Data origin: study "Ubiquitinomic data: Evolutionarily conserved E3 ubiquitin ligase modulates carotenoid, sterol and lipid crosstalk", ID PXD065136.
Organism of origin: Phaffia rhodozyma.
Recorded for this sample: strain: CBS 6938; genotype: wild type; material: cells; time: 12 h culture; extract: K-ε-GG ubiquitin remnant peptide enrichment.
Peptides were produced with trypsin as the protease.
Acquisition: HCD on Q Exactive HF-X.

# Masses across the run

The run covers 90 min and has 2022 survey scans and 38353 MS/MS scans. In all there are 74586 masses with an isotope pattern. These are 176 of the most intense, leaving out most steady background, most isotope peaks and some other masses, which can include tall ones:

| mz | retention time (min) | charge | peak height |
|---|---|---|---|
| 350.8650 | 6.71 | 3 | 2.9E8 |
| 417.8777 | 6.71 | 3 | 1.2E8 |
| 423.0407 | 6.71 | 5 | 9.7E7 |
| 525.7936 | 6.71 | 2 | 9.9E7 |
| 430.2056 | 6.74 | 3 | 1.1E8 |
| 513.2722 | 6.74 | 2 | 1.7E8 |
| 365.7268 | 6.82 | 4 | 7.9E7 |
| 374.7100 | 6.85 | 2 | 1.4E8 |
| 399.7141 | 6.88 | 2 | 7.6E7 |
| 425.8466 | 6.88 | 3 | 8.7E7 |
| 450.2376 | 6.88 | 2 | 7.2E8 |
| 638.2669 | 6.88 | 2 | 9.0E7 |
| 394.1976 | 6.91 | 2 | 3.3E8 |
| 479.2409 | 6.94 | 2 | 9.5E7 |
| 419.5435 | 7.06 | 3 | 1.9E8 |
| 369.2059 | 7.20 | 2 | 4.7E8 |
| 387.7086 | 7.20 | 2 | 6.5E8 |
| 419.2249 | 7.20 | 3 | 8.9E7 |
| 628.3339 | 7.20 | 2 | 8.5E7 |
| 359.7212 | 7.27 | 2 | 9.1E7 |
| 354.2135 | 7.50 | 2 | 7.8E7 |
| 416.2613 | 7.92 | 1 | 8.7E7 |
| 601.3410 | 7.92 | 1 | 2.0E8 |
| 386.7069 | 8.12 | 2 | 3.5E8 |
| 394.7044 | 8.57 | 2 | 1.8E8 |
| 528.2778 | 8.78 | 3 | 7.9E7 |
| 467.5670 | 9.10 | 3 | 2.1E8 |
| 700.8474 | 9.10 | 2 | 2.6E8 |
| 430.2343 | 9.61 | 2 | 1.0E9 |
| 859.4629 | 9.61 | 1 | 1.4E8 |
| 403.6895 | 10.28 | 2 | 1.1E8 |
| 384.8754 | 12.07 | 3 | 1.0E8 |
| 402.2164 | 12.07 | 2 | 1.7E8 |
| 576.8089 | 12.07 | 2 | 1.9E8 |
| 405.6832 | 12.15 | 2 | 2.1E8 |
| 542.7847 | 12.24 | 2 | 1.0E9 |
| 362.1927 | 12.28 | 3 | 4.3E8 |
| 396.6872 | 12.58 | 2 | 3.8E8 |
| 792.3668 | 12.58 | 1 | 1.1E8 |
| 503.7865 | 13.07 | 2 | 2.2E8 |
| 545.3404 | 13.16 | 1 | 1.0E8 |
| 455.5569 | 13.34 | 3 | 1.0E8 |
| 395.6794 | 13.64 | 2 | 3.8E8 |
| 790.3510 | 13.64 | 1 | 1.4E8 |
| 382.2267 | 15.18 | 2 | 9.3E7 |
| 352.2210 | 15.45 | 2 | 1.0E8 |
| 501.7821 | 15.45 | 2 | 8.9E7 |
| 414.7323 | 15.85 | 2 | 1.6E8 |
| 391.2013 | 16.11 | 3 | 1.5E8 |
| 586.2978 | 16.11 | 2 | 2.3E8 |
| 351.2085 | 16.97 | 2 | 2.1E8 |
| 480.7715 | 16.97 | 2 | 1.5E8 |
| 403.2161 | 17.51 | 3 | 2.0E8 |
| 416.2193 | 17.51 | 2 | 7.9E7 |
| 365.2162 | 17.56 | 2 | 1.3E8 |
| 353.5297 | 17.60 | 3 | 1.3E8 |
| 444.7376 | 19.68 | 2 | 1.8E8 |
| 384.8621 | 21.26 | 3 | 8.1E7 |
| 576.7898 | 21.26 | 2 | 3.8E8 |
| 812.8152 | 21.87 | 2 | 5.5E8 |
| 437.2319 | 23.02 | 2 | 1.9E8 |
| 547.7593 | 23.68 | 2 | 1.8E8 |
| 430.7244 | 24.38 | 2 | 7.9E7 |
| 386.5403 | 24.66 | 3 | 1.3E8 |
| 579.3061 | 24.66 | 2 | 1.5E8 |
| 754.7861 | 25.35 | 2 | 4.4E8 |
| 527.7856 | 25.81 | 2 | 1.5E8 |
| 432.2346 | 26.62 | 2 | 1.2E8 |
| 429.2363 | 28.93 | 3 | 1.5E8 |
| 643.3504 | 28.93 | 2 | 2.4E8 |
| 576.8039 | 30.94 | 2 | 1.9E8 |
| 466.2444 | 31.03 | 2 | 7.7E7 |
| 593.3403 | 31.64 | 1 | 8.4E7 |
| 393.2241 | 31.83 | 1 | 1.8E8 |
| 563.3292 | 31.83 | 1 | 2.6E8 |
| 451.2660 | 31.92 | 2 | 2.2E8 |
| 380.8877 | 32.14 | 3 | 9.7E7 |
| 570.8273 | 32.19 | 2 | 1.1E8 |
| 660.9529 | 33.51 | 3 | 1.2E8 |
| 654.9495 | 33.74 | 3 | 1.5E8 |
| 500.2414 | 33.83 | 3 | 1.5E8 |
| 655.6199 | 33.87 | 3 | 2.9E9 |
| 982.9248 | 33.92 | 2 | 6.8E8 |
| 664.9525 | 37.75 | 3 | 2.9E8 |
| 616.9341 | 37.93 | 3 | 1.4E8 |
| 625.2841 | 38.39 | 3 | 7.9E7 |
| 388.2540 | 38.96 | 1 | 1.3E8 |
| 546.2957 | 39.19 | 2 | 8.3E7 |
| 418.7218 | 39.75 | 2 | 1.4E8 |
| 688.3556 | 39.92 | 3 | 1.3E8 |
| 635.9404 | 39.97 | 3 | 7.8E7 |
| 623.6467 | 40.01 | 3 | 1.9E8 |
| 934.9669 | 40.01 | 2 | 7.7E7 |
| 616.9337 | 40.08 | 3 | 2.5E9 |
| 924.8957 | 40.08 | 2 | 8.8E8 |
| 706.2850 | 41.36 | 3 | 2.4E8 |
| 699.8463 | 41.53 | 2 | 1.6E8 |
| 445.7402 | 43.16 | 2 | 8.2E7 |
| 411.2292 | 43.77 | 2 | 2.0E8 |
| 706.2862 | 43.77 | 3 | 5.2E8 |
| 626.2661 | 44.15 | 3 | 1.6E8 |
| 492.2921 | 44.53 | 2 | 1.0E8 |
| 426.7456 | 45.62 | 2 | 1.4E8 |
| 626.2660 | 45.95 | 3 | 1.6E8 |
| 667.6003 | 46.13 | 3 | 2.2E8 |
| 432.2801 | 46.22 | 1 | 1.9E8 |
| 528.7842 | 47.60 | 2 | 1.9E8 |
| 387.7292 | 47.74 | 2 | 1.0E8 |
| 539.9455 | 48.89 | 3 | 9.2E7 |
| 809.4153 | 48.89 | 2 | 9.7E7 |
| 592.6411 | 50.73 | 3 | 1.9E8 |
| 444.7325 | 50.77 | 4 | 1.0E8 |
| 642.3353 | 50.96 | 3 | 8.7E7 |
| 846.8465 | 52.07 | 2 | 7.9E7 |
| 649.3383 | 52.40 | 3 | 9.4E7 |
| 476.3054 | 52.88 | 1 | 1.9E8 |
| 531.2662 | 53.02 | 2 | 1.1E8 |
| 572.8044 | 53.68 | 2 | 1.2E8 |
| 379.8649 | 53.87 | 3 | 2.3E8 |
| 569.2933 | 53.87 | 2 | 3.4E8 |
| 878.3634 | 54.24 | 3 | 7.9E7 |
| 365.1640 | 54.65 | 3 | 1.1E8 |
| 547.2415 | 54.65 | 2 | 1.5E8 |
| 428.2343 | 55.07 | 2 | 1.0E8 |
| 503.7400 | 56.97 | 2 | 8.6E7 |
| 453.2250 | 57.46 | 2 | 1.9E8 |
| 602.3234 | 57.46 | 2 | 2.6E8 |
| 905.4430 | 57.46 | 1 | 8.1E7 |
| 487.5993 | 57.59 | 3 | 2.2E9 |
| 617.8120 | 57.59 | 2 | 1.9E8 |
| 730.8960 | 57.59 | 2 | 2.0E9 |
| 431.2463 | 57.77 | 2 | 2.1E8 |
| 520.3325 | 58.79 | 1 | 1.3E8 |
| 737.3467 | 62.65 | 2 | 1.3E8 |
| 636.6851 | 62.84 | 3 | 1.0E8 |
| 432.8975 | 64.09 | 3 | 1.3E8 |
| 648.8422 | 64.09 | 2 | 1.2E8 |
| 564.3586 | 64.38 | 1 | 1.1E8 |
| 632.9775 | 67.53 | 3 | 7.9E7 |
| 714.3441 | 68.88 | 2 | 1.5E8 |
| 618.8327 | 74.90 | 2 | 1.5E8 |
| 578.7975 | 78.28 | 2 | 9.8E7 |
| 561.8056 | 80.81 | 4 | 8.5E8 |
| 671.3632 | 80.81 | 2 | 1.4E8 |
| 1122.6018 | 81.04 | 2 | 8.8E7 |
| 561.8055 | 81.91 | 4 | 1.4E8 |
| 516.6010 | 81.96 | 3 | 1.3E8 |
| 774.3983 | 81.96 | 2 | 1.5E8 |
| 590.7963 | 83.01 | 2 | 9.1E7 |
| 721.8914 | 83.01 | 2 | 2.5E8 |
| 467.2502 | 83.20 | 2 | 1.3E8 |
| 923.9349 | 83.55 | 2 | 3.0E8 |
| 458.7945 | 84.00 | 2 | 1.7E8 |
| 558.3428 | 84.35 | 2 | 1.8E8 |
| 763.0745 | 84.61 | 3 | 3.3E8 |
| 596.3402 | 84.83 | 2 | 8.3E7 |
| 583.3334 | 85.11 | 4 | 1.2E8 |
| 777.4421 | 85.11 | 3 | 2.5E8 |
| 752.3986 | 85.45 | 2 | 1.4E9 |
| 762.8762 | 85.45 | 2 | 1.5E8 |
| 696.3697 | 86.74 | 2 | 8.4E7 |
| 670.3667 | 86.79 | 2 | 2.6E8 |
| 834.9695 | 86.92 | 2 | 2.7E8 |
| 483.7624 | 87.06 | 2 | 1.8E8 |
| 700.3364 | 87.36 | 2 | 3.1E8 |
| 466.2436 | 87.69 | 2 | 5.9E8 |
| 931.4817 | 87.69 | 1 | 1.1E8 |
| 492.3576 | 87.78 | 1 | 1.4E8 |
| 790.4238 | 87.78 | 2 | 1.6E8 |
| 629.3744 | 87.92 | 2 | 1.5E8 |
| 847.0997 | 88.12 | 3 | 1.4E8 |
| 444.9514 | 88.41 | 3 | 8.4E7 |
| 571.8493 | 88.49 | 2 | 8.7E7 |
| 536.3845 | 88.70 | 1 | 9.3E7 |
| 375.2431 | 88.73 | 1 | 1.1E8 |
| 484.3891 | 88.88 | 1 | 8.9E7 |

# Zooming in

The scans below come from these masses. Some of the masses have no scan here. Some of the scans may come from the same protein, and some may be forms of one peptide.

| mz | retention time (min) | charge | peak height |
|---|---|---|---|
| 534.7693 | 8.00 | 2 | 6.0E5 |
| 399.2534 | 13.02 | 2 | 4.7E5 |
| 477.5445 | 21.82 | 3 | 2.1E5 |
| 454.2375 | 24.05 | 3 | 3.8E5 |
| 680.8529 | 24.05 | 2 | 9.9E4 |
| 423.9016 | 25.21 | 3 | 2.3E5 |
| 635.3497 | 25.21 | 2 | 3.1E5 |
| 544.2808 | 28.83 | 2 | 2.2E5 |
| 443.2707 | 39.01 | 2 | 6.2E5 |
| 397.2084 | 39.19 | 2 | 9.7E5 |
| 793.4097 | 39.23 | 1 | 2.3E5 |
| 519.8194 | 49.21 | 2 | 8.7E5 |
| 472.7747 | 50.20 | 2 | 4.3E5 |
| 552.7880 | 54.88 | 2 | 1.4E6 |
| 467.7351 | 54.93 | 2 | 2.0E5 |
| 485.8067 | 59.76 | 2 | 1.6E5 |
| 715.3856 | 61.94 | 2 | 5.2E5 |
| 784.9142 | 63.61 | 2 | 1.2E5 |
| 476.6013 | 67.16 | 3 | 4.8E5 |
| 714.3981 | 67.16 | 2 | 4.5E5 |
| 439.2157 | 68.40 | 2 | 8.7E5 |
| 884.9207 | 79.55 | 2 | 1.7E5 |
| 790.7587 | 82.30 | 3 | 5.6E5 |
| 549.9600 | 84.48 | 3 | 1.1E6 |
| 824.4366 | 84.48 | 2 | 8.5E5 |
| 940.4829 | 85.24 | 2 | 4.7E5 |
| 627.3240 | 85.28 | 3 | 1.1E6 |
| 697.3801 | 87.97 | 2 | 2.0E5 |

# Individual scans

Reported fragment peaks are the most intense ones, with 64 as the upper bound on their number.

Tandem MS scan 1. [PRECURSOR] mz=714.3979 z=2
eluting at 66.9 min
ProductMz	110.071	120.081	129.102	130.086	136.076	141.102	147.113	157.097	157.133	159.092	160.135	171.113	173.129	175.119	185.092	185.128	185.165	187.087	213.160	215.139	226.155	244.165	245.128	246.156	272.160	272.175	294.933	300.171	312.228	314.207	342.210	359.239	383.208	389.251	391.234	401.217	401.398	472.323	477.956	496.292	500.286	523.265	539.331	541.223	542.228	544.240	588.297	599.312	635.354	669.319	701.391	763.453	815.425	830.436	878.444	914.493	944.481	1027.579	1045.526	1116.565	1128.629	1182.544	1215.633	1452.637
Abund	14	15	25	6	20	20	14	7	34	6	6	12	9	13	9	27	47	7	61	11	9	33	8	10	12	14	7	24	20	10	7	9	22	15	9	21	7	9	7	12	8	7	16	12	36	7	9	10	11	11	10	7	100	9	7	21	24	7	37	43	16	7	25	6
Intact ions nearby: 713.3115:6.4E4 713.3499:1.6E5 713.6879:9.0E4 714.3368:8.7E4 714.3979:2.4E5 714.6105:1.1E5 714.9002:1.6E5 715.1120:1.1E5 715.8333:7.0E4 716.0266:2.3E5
Annotation: 175.12 (y1 +R), 246.16 (y2 +A), 359.24 (y3 +L), 472.32 (y4 +I), 701.39 (y6 +ND), 830.44 (y7 +E), 944.48 (y8 +N), 1045.53 (y9 +T), 523.27 (y9²⁺), 1116.57 (y10 +A), 1215.63 (y11 +V), 213.16 (b2 +LV), 312.23 (b3 +V), 342.21 (y3-NH3), 599.31 (y11-H2O²⁺), 185.17 (a2), 272.16 (int(VAT))
Peptide candidates: {"LVVATNENDILAR": "99%"}

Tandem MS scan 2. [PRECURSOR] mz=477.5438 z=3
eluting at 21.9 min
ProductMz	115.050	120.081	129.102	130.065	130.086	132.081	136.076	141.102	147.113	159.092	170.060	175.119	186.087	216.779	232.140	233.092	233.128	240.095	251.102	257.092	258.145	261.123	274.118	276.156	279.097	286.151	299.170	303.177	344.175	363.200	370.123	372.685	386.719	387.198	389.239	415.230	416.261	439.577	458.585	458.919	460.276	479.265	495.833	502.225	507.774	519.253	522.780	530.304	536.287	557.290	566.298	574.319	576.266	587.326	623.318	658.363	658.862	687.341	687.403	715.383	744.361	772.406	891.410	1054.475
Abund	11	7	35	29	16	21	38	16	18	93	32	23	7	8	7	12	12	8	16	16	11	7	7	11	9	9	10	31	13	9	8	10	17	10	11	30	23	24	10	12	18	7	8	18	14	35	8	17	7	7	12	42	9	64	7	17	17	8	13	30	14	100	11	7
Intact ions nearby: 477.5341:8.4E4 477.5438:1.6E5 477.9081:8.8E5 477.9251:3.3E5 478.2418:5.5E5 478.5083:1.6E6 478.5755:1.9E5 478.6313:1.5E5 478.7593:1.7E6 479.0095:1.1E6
Annotation: 175.12 (y1 +R), 232.14 (y2 +G), 891.41 (y6), 1054.48 (y7 +Y), 576.27 (y8²⁺ +P), 279.10 (b2 +YD), 251.10 (a2), 136.08 (immonium Y)
Peptide candidates: {"YDPYEQC[+57.0215]K[+114.0429]GR at M+1": "60%"}

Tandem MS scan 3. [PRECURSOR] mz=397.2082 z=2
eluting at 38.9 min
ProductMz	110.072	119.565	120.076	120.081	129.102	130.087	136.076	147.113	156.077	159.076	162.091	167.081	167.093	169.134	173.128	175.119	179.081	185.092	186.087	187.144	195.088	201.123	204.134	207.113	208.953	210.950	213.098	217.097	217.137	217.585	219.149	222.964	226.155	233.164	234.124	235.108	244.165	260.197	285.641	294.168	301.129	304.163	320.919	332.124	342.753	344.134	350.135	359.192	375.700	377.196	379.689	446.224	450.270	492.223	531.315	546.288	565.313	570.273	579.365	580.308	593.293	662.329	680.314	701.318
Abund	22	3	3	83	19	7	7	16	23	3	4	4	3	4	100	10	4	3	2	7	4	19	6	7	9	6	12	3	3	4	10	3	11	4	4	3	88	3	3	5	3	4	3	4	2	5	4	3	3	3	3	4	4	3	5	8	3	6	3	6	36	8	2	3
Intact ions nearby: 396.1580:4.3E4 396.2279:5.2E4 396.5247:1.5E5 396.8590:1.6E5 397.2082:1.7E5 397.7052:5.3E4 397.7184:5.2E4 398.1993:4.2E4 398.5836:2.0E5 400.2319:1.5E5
Annotation: 147.11 (y1 +K), 244.17 (y2 +P), 359.19 (y3 +D), 446.22 (y4 +S), 593.29 (y5 +F), 201.12 (b2 +SL), 129.10 (y1-H2O), 130.09 (y1-NH3), 226.16 (y2-H2O), 173.13 (a2), 207.11 (int(FS-CO)), 217.10 (int(FS-H2O)), 235.11 (int(FS)), 332.12 (int(FSD-H2O)), 350.14 (int(FSD)), 120.08 (immonium F)
Peptide candidates: {"SLFSDPK": "85%"}

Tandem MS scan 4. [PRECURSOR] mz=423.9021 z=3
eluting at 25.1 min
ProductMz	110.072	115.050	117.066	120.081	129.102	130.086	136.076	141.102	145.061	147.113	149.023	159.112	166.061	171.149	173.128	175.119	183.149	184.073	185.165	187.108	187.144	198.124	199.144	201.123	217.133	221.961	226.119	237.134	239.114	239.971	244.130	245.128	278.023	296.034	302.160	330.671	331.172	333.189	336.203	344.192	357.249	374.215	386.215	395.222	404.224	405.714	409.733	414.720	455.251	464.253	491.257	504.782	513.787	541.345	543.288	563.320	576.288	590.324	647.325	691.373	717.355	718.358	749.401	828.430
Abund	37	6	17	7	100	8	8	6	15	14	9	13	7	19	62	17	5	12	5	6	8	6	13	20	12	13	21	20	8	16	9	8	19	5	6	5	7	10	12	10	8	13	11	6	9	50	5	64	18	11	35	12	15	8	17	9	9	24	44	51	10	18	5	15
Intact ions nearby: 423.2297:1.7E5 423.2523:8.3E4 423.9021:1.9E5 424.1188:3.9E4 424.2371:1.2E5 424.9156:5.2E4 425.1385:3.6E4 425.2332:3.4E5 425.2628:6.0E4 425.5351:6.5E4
Annotation: 175.12 (y1 +R), 333.19 (y3 +GT), 404.22 (y4 +A), 491.26 (y5 +S), 590.32 (y6 +V), 691.37 (y7 +T), 828.43 (y8 +H), 414.72 (y8²⁺), 464.25 (y9²⁺ +V), 513.79 (y10²⁺ +V), 563.32 (y11²⁺ +V), 145.06 (b2 +GS), 244.13 (b3 +V), 386.22 (y4-H2O), 405.71 (y8-H2O²⁺), 455.25 (y9-H2O²⁺), 504.78 (y10-H2O²⁺), 226.12 (b3-H2O), 117.07 (a2), 159.11 (int(SV-CO)), 171.15 (int(VV-CO)), 173.13 (int(TV-CO)), 187.11 (int(SV)), 199.14 (int(VV)), 201.12 (int(TV)), 237.13 (int(VH)), 239.11 (int(HT)), 336.20 (int(VVH)), 110.07 (immonium H)
Peptide candidates: {"GSVVVHTVSAGTR": "99%"}

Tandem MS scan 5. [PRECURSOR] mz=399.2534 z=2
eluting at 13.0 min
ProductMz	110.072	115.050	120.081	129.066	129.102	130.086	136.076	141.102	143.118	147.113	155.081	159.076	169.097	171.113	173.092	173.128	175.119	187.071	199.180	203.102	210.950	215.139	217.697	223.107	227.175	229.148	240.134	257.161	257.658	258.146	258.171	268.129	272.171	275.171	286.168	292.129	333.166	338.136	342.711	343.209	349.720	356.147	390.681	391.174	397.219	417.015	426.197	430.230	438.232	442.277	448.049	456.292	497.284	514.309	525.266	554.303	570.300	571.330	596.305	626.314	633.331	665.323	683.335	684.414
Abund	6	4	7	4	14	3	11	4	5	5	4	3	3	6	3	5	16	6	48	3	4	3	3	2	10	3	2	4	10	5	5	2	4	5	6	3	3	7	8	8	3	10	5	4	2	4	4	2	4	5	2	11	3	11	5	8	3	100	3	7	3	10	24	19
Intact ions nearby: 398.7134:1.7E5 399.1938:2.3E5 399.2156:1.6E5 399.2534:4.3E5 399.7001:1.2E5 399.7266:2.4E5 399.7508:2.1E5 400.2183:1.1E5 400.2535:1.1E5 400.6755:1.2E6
Annotation: 175.12 (y1 +R), 272.17 (y2 +P), 442.28 (y4 +IG), 257.16 (b2 +KQ), 240.13 (b2-NH3)
Peptide candidates: {"KQVIGPR": "30%"}
Another precursor seems to contribute: IGTSYQK, 2+, precursor 398.71. Ions: 147.11 (y1), 171.11 (b2), 275.17 (y2), 438.23 (y3), 525.27 (y4), 626.31 (y5), 683.34 (y6)

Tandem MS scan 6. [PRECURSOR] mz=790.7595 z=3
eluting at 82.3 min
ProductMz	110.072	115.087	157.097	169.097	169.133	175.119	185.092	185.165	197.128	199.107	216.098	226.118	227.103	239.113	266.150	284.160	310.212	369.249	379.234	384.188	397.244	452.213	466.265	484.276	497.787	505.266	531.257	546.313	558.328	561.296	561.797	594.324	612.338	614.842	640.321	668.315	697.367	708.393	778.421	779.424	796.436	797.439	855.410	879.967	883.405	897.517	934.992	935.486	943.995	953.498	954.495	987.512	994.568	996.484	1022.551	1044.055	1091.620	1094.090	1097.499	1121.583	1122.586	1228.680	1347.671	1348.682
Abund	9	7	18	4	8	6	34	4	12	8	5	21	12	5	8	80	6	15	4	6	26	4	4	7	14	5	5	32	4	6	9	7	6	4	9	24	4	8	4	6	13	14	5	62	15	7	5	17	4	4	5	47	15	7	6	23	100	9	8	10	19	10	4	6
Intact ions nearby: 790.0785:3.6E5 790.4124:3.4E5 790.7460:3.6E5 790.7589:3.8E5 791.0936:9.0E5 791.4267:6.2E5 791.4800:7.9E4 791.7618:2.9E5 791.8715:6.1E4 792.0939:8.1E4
Annotation: 175.12 (y1 +R), 897.52 (y8), 994.57 (y9 +P), 497.79 (y9²⁺), 1091.62 (y10 +P), 546.31 (y10²⁺), 1228.68 (y11 +H), 614.84 (y11²⁺), 879.97 (y16²⁺), 944.00 (y17²⁺ +Q), 987.51 (y18²⁺ +S), 1044.06 (y19²⁺ +I), 185.09 (b2 +SP), 284.16 (b3 +V), 397.24 (b4 +I), 484.28 (b5 +S), 612.34 (b6 +Q), 640.32 (b12²⁺), 934.99 (y17-H2O²⁺), 935.49 (y17-NH3²⁺), 266.15 (b3-H2O), 379.23 (b4-H2O), 466.27 (b5-H2O), 594.32 (b6-H2O), 157.10 (a2), 369.25 (a4), 169.13 (int(PV-CO)), 197.13 (int(PV)), 216.10 (int(SQ)), 226.12 (int(QP)), 310.21 (int(PVI)), 384.19 (int(PSQA)), 531.26 (int(PSQAF)), 668.32 (int(PSQAFH)), 110.07 (immonium H)
Peptide candidates: {"SPVISQPSQAFHPPPLNSPLTR": "90%"}

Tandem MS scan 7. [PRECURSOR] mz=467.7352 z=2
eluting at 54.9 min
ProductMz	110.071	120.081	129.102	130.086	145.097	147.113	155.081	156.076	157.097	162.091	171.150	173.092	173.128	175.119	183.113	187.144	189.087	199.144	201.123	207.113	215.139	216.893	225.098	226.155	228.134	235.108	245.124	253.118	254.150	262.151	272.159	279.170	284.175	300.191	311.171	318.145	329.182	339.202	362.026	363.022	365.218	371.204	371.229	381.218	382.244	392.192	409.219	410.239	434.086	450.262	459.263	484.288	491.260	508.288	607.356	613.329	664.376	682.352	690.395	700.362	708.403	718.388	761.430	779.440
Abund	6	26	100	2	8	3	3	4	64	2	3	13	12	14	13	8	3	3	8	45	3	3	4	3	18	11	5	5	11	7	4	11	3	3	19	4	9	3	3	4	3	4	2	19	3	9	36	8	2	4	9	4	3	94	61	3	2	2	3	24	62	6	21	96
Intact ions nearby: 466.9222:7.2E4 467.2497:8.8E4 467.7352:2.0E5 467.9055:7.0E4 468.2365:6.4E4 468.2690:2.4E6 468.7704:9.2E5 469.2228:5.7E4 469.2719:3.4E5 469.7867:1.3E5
Annotation: 147.11 (y1 +K), 284.18 (y2 +H), 371.20 (y3 +S), 484.29 (y4 +L), 613.33 (y5 +E), 700.36 (y6 +S), 235.11 (b2 +SF), 129.10 (y1-H2O), 130.09 (y1-NH3), 682.35 (y6-H2O), 207.11 (a2), 110.07 (immonium H), 120.08 (immonium F)
Peptide candidates: {"SFSELSHK": "90%"}

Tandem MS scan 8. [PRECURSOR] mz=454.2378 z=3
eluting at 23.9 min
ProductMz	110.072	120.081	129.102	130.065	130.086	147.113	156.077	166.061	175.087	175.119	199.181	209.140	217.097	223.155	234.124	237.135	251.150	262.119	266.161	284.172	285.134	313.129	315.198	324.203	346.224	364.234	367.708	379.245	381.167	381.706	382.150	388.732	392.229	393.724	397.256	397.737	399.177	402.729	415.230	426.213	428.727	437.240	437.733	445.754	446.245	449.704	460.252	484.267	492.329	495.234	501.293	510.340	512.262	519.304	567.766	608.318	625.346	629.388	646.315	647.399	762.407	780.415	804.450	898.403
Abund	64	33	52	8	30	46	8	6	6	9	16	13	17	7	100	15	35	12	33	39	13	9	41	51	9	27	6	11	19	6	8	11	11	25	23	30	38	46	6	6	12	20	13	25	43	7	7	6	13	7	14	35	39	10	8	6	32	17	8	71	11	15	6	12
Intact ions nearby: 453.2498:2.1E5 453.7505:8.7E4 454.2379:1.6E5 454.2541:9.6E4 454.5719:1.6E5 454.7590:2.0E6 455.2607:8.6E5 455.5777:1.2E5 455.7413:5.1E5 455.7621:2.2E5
Annotation: 175.12 (y1 +R), 460.25 (y4 +EGV), 646.32 (y6 +GE), 898.40 (y8 +HD), 449.70 (y8²⁺), 567.77 (y10²⁺ +HV), 364.23 (b3 +LIH), 346.22 (b3-H2O), 199.18 (a2), 110.07 (immonium H)
Peptide candidates: {"LIHVHDGEEGVR": "90%"}
Another precursor seems to contribute: NFHLIHK, 2+, precursor 454.76. Ions: 147.11 (y1), 262.12 (b2), 284.17 (y2), 397.26 (y3), 399.18 (b3), 510.34 (y4), 512.26 (b4), 625.35 (b5), 647.40 (y5), 762.41 (b6)

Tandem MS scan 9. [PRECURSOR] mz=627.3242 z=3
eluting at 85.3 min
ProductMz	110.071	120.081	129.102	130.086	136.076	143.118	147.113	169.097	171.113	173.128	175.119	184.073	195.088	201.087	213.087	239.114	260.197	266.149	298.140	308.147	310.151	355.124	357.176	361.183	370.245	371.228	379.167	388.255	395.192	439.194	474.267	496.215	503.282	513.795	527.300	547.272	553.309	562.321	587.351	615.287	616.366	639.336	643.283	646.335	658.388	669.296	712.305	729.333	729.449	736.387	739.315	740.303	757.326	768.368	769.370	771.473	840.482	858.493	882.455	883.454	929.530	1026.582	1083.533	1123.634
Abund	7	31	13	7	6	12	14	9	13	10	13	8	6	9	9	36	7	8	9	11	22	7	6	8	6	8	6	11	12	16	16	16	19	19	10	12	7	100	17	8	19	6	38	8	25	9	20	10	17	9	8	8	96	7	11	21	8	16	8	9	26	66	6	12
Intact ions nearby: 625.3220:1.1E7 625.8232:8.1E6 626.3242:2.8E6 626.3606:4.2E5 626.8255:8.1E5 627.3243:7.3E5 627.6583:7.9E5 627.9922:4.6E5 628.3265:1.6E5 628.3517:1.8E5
Annotation: 147.11 (y1 +K), 260.20 (y2 +L), 388.26 (y3 +Q), 503.28 (y4 +D), 616.37 (y5 +L), 729.45 (y6 +L), 858.49 (y7 +E), 929.53 (y8 +A), 1026.58 (y9 +P), 513.80 (y9²⁺), 1123.63 (y10 +P), 562.32 (y10²⁺), 239.11 (b2 +TH), 310.15 (b3 +A), 439.19 (b4 +E), 496.22 (b5 +G), 643.28 (b6 +F), 757.33 (b7 +N), 379.17 (b7²⁺), 129.10 (y1-H2O), 130.09 (y1-NH3), 370.25 (y3-H2O), 371.23 (y3-NH3), 840.48 (y7-H2O), 739.32 (b7-H2O), 740.30 (b7-NH3), 615.29 (a6), 729.33 (a7), 169.10 (int(PA)), 201.09 (int(AE)), 266.15 (int(PPA)), 298.14 (int(PAE)), 357.18 (int(LDQ)), 395.19 (int(PPAE)), 639.34 (int(PAELLD)), 110.07 (immonium H), 120.08 (immonium F)
Peptide candidates: {"THAEGFNPPAELLDQLK": "99%"}

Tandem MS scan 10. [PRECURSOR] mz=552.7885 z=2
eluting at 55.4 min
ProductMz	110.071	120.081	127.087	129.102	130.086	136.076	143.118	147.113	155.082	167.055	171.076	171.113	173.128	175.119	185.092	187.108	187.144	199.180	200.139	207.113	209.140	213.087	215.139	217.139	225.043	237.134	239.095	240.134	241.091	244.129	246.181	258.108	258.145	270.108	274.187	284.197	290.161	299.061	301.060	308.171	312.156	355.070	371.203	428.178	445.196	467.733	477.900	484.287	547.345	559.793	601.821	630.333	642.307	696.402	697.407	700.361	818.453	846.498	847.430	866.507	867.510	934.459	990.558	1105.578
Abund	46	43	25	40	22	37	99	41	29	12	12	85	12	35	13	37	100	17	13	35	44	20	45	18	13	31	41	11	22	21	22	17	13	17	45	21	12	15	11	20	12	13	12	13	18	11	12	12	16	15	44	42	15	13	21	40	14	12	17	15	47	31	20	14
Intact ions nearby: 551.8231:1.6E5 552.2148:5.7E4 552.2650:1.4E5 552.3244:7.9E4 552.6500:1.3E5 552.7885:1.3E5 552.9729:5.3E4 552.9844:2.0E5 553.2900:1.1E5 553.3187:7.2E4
Against scan 7, this peptide measures about 170.11 Da heavier. The peaks in common include scan 7's y1, y3, y4 and y6.
Annotation: 147.11 (y1 +K), 371.20 (y3 +SH), 484.29 (y4 +L), 700.36 (y6 +SE), 847.43 (y7 +F), 934.46 (y8 +S), 467.73 (y8²⁺), 171.11 (b2 +GL), 258.15 (b3 +S), 129.10 (y1-H2O), 130.09 (y1-NH3), 240.13 (b3-H2O), 143.12 (a2), 110.07 (immonium H), 120.08 (immonium F)
Peptide candidates: {"GLSFSELSHK": "99%"}

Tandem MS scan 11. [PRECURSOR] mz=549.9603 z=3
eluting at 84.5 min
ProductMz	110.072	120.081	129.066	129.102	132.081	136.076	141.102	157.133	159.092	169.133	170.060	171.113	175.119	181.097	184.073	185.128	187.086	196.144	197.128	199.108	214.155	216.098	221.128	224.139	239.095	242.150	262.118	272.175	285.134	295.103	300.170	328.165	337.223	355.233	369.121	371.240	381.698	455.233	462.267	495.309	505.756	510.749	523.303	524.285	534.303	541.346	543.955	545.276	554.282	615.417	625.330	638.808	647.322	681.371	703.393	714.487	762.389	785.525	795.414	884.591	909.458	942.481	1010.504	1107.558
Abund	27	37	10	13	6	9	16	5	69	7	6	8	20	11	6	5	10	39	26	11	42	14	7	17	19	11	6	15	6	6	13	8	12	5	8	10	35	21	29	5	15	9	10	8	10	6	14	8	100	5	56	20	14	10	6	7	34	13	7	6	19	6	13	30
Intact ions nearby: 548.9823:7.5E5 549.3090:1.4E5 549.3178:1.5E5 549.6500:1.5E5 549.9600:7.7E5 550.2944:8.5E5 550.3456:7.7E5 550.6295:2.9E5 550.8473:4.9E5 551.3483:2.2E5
Annotation: 175.12 (y1 +R), 462.27 (y4 +STV), 625.33 (y5 +Y), 762.39 (y6 +H), 381.70 (y6²⁺), 909.46 (y7 +F), 455.23 (y7²⁺), 1010.50 (y8 +T), 505.76 (y8²⁺), 1107.56 (y9 +P), 554.28 (y9²⁺), 647.32 (y10²⁺ +W), 242.15 (b2 +QI), 355.23 (b3 +L), 545.28 (y9-H2O²⁺), 638.81 (y10-NH3²⁺), 224.14 (b2-H2O), 337.22 (b3-H2O), 523.30 (b4-H2O), 524.29 (b4-NH3), 214.16 (a2), 543.96 (parent-H2O³⁺), 171.11 (int(PT-CO)), 181.10 (int(PT-H2O)), 199.11 (int(PT)), 272.18 (int(LW-CO)), 285.13 (int(FH)), 300.17 (int(LW)), 110.07 (immonium H), 120.08 (immonium F), 136.08 (immonium Y), 159.09 (immonium W)
Peptide candidates: {"QILWPTFHYSTVR": "99%"}

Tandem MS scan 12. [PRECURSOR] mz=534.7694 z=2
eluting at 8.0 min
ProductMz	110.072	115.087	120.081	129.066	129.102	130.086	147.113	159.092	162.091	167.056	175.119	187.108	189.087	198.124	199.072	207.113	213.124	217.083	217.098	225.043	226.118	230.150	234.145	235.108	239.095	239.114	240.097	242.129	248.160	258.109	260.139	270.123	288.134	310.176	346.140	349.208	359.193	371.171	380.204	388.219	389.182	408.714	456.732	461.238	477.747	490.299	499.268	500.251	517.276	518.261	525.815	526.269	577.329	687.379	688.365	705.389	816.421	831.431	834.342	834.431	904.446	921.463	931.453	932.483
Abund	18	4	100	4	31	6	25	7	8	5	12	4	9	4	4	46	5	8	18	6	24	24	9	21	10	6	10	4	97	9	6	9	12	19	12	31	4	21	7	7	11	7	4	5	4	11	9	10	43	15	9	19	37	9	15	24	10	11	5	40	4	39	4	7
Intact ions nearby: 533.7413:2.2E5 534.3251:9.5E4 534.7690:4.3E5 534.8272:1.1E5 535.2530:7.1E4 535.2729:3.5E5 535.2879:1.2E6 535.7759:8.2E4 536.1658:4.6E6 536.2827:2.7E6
Annotation: 147.11 (y1 +K), 248.16 (y2 +T), 490.30 (y3 +K[+114.0429]), 577.33 (y4 +S), 705.39 (y5 +Q), 834.43 (y6 +E), 921.46 (y7 +S), 461.24 (y7²⁺), 235.11 (b2 +FS), 129.10 (y1-H2O), 130.09 (y1-NH3), 230.15 (y2-H2O), 687.38 (y5-H2O), 688.37 (y5-NH3), 816.42 (y6-H2O), 408.71 (y6-H2O²⁺), 217.10 (b2-H2O), 346.14 (b3-H2O), 207.11 (a2), 189.09 (int(SE-CO)), 199.07 (int(SE-H2O)), 217.08 (int(SE)), 240.10 (int(EQ-H2O)), 258.11 (int(EQ)), 120.08 (immonium F)
Peptide candidates: {"FSEQSK[+114.0429]TK": "99%"}

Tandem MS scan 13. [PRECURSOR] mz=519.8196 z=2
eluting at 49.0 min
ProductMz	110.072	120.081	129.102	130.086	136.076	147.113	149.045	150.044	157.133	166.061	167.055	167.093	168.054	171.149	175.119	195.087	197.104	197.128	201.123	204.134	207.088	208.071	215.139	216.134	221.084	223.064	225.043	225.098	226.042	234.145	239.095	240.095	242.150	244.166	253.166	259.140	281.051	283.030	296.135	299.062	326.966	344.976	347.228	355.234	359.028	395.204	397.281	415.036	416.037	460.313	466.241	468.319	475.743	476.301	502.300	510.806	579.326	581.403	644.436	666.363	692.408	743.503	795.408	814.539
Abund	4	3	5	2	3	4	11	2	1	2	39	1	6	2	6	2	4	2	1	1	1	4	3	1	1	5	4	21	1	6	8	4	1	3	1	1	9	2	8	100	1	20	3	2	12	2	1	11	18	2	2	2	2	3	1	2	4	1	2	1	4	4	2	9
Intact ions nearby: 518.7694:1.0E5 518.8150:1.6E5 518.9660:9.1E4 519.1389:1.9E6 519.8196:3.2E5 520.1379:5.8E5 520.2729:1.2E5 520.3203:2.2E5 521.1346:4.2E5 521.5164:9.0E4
Annotation: 147.11 (y1 +K), 234.15 (y2 +S), 347.23 (y3 +L), 460.31 (y4 +L), 644.44 (y6 +AL), 743.50 (y7 +V), 814.54 (y8 +A), 476.30 (y9²⁺ +H), 225.10 (b2 +SH), 296.14 (b3 +A), 395.20 (b4 +V), 466.24 (b5 +A), 579.33 (b6 +L), 692.41 (b7 +L), 129.10 (y1-H2O), 130.09 (y1-NH3), 216.13 (y2-H2O), 207.09 (b2-H2O), 197.10 (a2), 242.15 (int(AVA)), 355.23 (int(AVAL)), 397.28 (int(VALL)), 110.07 (immonium H)
Peptide candidates: {"SHAVALLLSK": "99%"}

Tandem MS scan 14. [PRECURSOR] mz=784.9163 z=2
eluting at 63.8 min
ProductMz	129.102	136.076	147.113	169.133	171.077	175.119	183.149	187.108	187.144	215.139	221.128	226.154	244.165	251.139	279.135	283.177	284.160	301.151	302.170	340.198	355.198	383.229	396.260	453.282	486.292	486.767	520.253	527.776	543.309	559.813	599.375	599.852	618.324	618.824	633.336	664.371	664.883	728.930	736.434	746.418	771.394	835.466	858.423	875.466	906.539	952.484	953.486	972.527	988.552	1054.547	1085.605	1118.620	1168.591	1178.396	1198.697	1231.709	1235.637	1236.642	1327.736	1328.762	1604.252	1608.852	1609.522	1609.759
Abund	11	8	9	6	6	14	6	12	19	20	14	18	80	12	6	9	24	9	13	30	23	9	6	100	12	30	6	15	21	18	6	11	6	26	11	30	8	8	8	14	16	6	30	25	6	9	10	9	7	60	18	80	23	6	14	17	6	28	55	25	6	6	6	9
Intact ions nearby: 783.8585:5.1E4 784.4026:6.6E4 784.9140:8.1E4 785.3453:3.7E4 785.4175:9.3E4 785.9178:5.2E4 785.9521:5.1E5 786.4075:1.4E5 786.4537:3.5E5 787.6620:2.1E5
Annotation: 175.12 (y1 +R), 771.39 (y7), 858.42 (y8 +S), 1054.55 (y10 +PV), 527.78 (y10²⁺), 1168.59 (y11 +N), 215.14 (b2 +TL), 302.17 (b3 +S), 284.16 (b3-H2O), 383.23 (b4-H2O), 187.14 (a2), 301.15 (int(SVN))
Peptide candidates: {"TLSVNPVSGSAMLHR": "99%"}

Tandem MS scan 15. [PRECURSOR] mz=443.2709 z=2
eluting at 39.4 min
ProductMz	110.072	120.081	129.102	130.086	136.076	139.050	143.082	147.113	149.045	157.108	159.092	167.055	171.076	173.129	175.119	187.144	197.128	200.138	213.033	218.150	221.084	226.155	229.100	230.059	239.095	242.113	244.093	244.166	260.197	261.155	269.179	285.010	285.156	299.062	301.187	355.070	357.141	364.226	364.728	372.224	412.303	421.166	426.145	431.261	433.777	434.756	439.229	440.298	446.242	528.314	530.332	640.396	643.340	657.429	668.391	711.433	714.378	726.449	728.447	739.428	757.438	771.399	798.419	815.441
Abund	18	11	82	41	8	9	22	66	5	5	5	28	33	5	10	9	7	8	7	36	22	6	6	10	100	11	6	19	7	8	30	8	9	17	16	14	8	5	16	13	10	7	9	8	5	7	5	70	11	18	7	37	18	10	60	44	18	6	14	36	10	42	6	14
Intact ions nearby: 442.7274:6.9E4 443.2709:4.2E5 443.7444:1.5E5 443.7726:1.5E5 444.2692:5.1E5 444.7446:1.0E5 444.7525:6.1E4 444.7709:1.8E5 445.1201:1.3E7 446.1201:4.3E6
Annotation: 147.11 (y1 +K), 218.15 (y2 +A), 446.24 (y4 +PM), 440.30 (b4), 269.18 (b5²⁺ +P), 668.39 (b6 +M), 739.43 (b7 +A), 129.10 (y1-H2O), 130.09 (y1-NH3), 200.14 (y2-H2O), 412.30 (a4), 640.40 (a6), 711.43 (a7), 434.76 (parent-NH3²⁺)
Peptide candidates: {"RLGLPMAK": "98%"}

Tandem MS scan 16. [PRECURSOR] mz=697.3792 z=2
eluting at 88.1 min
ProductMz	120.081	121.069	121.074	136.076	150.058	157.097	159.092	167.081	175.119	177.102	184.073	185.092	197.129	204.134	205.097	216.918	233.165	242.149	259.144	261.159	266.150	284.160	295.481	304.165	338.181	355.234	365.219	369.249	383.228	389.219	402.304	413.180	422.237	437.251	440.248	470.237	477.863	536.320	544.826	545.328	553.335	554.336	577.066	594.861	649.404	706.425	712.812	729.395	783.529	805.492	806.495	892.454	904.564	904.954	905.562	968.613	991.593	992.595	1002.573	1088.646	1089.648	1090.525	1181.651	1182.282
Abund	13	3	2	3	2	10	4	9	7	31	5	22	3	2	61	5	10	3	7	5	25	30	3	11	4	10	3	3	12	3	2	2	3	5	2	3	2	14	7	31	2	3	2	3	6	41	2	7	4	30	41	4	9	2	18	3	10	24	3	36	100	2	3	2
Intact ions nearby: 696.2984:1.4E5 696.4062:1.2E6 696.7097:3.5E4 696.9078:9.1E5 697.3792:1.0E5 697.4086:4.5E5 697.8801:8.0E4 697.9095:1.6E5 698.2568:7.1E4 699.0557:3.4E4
Annotation: 204.13 (y2 +GK), 729.40 (y6), 892.45 (y7 +Y), 261.16 (b2 +FL), 389.22 (b3 +Q), 233.17 (a2), 120.08 (immonium F), 136.08 (immonium Y), 159.09 (immonium W)
Peptide candidates: {"FLQLYPEWIGK": "40%"}
Another precursor seems to contribute: GFVPSVVGIVVYR, 2+, precursor 696.41. Ions: 175.12 (y1), 205.10 (b2), 304.17 (b3), 338.18 (y2), 437.25 (y3), 536.32 (y4), 649.40 (y5), 706.43 (y6), 805.49 (y7), 904.56 (y8), 991.59 (y9), 1088.65 (y10)

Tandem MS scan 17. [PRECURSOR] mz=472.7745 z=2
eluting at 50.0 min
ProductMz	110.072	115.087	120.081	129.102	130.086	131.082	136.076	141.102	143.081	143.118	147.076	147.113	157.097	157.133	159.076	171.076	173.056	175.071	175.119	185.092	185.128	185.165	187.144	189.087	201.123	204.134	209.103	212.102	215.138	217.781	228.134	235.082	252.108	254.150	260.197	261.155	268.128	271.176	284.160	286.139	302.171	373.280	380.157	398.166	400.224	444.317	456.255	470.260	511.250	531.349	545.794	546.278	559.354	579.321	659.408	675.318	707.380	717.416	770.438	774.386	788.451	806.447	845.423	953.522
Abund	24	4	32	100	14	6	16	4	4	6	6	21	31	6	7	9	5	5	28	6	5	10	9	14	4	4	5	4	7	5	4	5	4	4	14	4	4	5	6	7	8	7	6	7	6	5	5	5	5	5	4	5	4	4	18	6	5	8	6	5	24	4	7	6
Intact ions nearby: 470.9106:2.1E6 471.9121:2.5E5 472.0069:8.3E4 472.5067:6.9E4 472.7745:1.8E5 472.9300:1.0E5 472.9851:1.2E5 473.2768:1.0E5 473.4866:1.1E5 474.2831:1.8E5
Annotation: 147.11 (y1 +K), 260.20 (y2 +L), 373.28 (y3 +L), 444.32 (y4 +A), 531.35 (y5 +S), 659.41 (y7 +GA), 788.45 (y8 +E), 157.10 (b2 +GV), 286.14 (b3 +E), 130.09 (y1-NH3), 770.44 (y8-H2O), 268.13 (b3-H2O), 129.10 (a2), 131.08 (int(AS-CO)), 157.13 (int(AL-CO)), 159.08 (int(AS)), 185.13 (int(AL))
Peptide candidates: {"GVEGASALLK": "99%"}

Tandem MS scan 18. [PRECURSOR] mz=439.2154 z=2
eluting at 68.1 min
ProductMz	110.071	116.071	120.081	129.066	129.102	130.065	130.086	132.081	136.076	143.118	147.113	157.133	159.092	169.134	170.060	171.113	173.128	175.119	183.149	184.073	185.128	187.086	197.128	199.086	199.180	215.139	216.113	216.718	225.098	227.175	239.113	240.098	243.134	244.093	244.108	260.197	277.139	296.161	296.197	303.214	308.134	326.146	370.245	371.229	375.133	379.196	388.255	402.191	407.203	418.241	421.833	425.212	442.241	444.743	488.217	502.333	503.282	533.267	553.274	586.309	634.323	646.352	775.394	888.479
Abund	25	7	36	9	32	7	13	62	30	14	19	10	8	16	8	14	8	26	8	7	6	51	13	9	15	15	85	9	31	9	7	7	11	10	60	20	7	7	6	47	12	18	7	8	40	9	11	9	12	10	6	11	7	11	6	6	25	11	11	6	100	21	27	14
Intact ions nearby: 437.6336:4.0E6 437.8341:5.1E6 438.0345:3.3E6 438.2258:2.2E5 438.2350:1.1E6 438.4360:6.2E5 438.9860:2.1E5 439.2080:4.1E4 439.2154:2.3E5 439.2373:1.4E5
Annotation: 147.11 (y1 +K), 260.20 (y2 +L), 388.26 (y3 +Q), 503.28 (y4 +D), 634.32 (y5 +M), 244.11 (b2 +GW), 129.10 (y1-H2O), 130.09 (y1-NH3), 370.25 (y3-H2O), 371.23 (y3-NH3), 402.19 (y6-NH3²⁺), 216.11 (a2), 375.13 (int(MDQ)), 488.22 (int(MDQL)), 159.09 (immonium W)
Peptide candidates: {"GWMDQLK": "98%"}
Another precursor seems to contribute: SHTVQQALLELDDKR, 4+, precursor 438.99. Ions: 175.12 (y1), 225.10 (b2), 303.21 (y2), 326.15 (b3), 418.24 (y3), 425.21 (b4), 533.27 (y4), 553.27 (b5), 646.35 (y5), 775.39 (y6), 888.48 (y7)

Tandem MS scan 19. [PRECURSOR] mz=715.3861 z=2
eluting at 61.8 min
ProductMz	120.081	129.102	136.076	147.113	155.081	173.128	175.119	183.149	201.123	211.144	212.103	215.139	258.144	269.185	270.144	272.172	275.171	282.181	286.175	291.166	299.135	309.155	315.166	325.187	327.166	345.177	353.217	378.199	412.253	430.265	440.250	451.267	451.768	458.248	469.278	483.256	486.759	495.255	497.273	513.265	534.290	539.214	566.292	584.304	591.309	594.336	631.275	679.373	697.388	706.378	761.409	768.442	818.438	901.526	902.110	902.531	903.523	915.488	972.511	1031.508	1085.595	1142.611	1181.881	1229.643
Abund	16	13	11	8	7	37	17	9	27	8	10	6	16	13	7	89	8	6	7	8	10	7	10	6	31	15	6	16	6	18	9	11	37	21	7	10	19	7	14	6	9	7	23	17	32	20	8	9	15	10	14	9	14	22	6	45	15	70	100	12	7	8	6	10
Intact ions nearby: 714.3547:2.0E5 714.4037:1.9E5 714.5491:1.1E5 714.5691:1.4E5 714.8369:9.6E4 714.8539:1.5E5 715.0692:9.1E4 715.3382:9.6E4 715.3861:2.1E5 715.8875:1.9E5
Annotation: 147.11 (y1 +K), 291.17 (y3 +GS), 378.20 (y4 +S), 534.29 (y6 +GV), 591.31 (y7 +G), 761.41 (y9 +GI), 818.44 (y10 +G), 915.49 (y11 +P), 458.25 (y11²⁺), 972.51 (y12 +G), 486.76 (y12²⁺), 1085.60 (y13 +L), 1142.61 (y14 +G), 1229.64 (y15 +S), 201.12 (b2 +SL), 345.18 (b4 +SG), 129.10 (y1-H2O), 270.14 (b3-H2O), 327.17 (b4-H2O), 440.25 (b5-H2O), 497.27 (b6-H2O), 173.13 (a2), 706.38 (parent-H2O²⁺), 155.08 (int(GP)), 212.10 (int(GPG)), 258.14 (int(LSG)), 315.17 (int(SGLG)), 325.19 (int(GLGP))
Peptide candidates: {"SLSGLGPGGIGGVSGSK": "99%"}

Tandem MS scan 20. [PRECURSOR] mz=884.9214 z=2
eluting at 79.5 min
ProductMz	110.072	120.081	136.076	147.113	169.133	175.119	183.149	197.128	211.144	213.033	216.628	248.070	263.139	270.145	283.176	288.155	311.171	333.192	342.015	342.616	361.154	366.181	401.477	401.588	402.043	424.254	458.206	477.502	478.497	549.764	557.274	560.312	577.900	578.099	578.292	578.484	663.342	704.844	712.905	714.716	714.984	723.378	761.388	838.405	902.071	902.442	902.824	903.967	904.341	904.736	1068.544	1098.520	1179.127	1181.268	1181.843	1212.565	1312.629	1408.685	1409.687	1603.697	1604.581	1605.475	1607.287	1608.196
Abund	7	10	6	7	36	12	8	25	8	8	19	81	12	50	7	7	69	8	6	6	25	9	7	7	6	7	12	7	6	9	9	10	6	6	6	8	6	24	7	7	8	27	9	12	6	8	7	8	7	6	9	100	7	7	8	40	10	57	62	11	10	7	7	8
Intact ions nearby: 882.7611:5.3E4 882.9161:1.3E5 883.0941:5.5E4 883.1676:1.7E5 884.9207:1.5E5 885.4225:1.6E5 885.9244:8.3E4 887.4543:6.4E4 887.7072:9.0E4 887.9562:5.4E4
Annotation: 175.12 (y1 +R), 560.31 (y5), 723.38 (y6 +Y), 838.41 (y7 +D), 1098.52 (y9 +PY), 549.76 (y9²⁺), 1212.57 (y10 +N), 1408.69 (y12 +PV), 704.84 (y12²⁺), 761.39 (y13²⁺ +L), 248.07 (b2 +SC[+57.0215]), 361.15 (b3 +L), 458.21 (b4 +P), 557.27 (b5 +V), 169.13 (int(PV-CO)), 183.15 (int(LP-CO)), 197.13 (int(PV)), 211.14 (int(LP)), 311.17 (int(PVN)), 424.25 (int(LPVN)), 136.08 (immonium Y), 1409.69 (y12 M+1)
Peptide candidates: {"SC[+57.0215]LPVNPYDYSQVAR": "99%"}

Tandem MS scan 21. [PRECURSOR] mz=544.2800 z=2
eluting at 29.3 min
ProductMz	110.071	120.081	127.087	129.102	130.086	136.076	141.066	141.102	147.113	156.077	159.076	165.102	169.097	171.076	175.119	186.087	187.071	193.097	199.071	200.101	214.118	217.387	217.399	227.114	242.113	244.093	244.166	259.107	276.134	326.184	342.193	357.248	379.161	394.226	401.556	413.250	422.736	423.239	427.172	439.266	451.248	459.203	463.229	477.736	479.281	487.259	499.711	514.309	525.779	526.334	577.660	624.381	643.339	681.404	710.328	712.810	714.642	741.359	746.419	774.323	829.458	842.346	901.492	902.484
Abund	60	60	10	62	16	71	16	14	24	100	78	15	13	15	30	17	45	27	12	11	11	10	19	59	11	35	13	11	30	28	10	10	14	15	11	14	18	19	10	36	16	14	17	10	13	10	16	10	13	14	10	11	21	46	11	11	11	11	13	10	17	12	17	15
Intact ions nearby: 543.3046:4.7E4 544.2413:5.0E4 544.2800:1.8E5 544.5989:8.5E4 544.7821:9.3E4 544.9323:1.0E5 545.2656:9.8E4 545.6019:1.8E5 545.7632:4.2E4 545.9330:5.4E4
Annotation: 156.08 (y1 +H), 227.11 (y2 +A), 326.18 (y3 +V), 439.27 (y4 +I), 681.40 (y5 +K[+114.0429]), 422.74 (y6²⁺ +Y), 901.49 (y7 +G), 451.25 (y7²⁺), 187.07 (b2 +DA), 244.09 (b3 +G), 159.08 (a2), 463.23 (int(GYK[+114.0429])), 526.33 (int(K[+114.0429]IVA)), 110.07 (immonium H), 136.08 (immonium Y), 423.24 (y6²⁺ M+1)
Peptide candidates: {"DAGYK[+114.0429]IVAH": "99%"}

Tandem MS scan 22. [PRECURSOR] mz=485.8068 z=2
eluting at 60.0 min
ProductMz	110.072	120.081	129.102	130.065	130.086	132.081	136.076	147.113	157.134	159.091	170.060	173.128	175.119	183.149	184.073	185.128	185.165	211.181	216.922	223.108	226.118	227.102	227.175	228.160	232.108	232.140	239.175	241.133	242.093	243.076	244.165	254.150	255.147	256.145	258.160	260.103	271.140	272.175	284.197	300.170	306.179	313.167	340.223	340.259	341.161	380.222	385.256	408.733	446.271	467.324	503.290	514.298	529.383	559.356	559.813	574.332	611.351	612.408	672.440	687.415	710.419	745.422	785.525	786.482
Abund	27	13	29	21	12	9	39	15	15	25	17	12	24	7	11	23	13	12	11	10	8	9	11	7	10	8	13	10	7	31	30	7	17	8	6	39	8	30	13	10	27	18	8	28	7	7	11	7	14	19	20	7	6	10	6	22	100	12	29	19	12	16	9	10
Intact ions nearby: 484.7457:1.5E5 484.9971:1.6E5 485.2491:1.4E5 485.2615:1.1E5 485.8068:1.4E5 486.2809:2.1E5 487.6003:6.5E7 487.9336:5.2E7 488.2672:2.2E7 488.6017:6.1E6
Annotation: 175.12 (y1 +R), 446.27 (y4 +IGT), 503.29 (y5 +G), 574.33 (y6 +A), 687.42 (y7 +I), 786.48 (y8 +V), 185.13 (b2 +IA), 284.20 (b3 +V), 157.13 (a2)
Peptide candidates: {"IAVIAGIGTR": "99%"}

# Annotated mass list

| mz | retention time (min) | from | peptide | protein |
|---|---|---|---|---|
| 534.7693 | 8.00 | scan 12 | FSEQSK[+114.0429]TK | Elongator complex protein 3 (A0A0F7SNH8) |
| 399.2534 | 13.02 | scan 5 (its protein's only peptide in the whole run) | KQVIGPR (only a guess) | alpha-1,6-mannosyl-glycoprotein 6-beta-N-acetylglucosaminyltransferase (A0A0F7SFV2), if the peptide is right (rests on one peptide) |
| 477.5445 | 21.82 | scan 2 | YDPYEQC[+57.0215]K[+114.0429]GR at M+1 (uncertain) | Elongator complex protein 3 (A0A0F7SNH8), if the peptide is right |
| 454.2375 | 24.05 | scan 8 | LIHVHDGEEGVR | threonine synthase (A0A0F7SNC4) |
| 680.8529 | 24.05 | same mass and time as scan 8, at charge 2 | LIHVHDGEEGVR | threonine synthase (A0A0F7SNC4) |
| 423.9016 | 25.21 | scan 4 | GSVVVHTVSAGTR | Trehalose-6-phosphate synthase component TPS1 and related subunits (A0A0F7SYJ8) |
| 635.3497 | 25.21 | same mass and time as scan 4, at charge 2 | GSVVVHTVSAGTR | Trehalose-6-phosphate synthase component TPS1 and related subunits (A0A0F7SYJ8) |
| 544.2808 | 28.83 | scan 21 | DAGYK[+114.0429]IVAH | Elongator complex protein 3 (A0A0F7SNH8) |
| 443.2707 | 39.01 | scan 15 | RLGLPMAK | threonine synthase (A0A0F7SNC4) |
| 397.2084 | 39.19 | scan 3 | SLFSDPK | threonine synthase (A0A0F7SNC4) |
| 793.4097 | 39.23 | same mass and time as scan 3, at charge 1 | SLFSDPK | threonine synthase (A0A0F7SNC4) |
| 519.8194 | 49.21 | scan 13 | SHAVALLLSK | Trehalose-6-phosphate synthase component TPS1 and related subunits (A0A0F7SYJ8) |
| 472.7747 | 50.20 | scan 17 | GVEGASALLK | threonine synthase (A0A0F7SNC4) |
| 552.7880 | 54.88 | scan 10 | GLSFSELSHK | threonine synthase (A0A0F7SNC4) |
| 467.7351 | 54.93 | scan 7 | SFSELSHK | threonine synthase (A0A0F7SNC4) |
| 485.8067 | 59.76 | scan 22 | IAVIAGIGTR | Elongator complex protein 3 (A0A0F7SNH8) |
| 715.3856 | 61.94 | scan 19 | SLSGLGPGGIGGVSGSK | Trehalose-6-phosphate synthase component TPS1 and related subunits (A0A0F7SYJ8) |
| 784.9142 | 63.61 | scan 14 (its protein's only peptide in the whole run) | TLSVNPVSGSAMLHR | Prolyl 4-hydroxylase, alpha subunit (A0A0F7SE66) (rests on one peptide) |
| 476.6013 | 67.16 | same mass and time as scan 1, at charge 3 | LVVATNENDILAR | threonine synthase (A0A0F7SNC4) |
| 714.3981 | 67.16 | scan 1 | LVVATNENDILAR | threonine synthase (A0A0F7SNC4) |
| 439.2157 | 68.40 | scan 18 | GWMDQLK | threonine synthase (A0A0F7SNC4) |
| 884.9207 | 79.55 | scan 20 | SC[+57.0215]LPVNPYDYSQVAR | Trehalose-6-phosphate synthase component TPS1 and related subunits (A0A0F7SYJ8) |
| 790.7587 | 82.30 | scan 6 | SPVISQPSQAFHPPPLNSPLTR | Trehalose-6-phosphate synthase component TPS1 and related subunits (A0A0F7SYJ8) |
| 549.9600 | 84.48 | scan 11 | QILWPTFHYSTVR | Trehalose-6-phosphate synthase component TPS1 and related subunits (A0A0F7SYJ8) |
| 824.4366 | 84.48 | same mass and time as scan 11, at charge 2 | QILWPTFHYSTVR | Trehalose-6-phosphate synthase component TPS1 and related subunits (A0A0F7SYJ8) |
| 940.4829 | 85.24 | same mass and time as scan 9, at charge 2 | THAEGFNPPAELLDQLK | Trehalose-6-phosphate synthase component TPS1 and related subunits (A0A0F7SYJ8) |
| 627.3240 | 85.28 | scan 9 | THAEGFNPPAELLDQLK | Trehalose-6-phosphate synthase component TPS1 and related subunits (A0A0F7SYJ8) |
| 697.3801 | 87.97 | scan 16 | FLQLYPEWIGK (only a guess) | Trehalose-6-phosphate synthase component TPS1 and related subunits (A0A0F7SYJ8), if the peptide is right |

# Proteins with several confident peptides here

- Scans 1, 3, 7, 8, 10, 15, 17 and 18: 8 peptides of threonine synthase (A0A0F7SNC4, Phaffia rhodozyma). These scans cover residues 969-978, 1134-1140, 1199-1219, 1276-1292 and 1404-1415 of its 1445 residues.
- Scans 4, 6, 9, 11, 13, 19 and 20: 7 peptides of Trehalose-6-phosphate synthase component TPS1 and related subunits (A0A0F7SYJ8, Phaffia rhodozyma). These scans cover residues 101-117, 253-274, 381-393, 694-708, 799-815, 962-971 and 1020-1032 of its 1056 residues. Scan 16 may belong here too.
- Scans 12, 21 and 22: 3 peptides of Elongator complex protein 3 (A0A0F7SNH8, Phaffia rhodozyma). These scans cover residues 234-241, 303-311 and 551-560 of its 580 residues. Scan 2 may belong here too.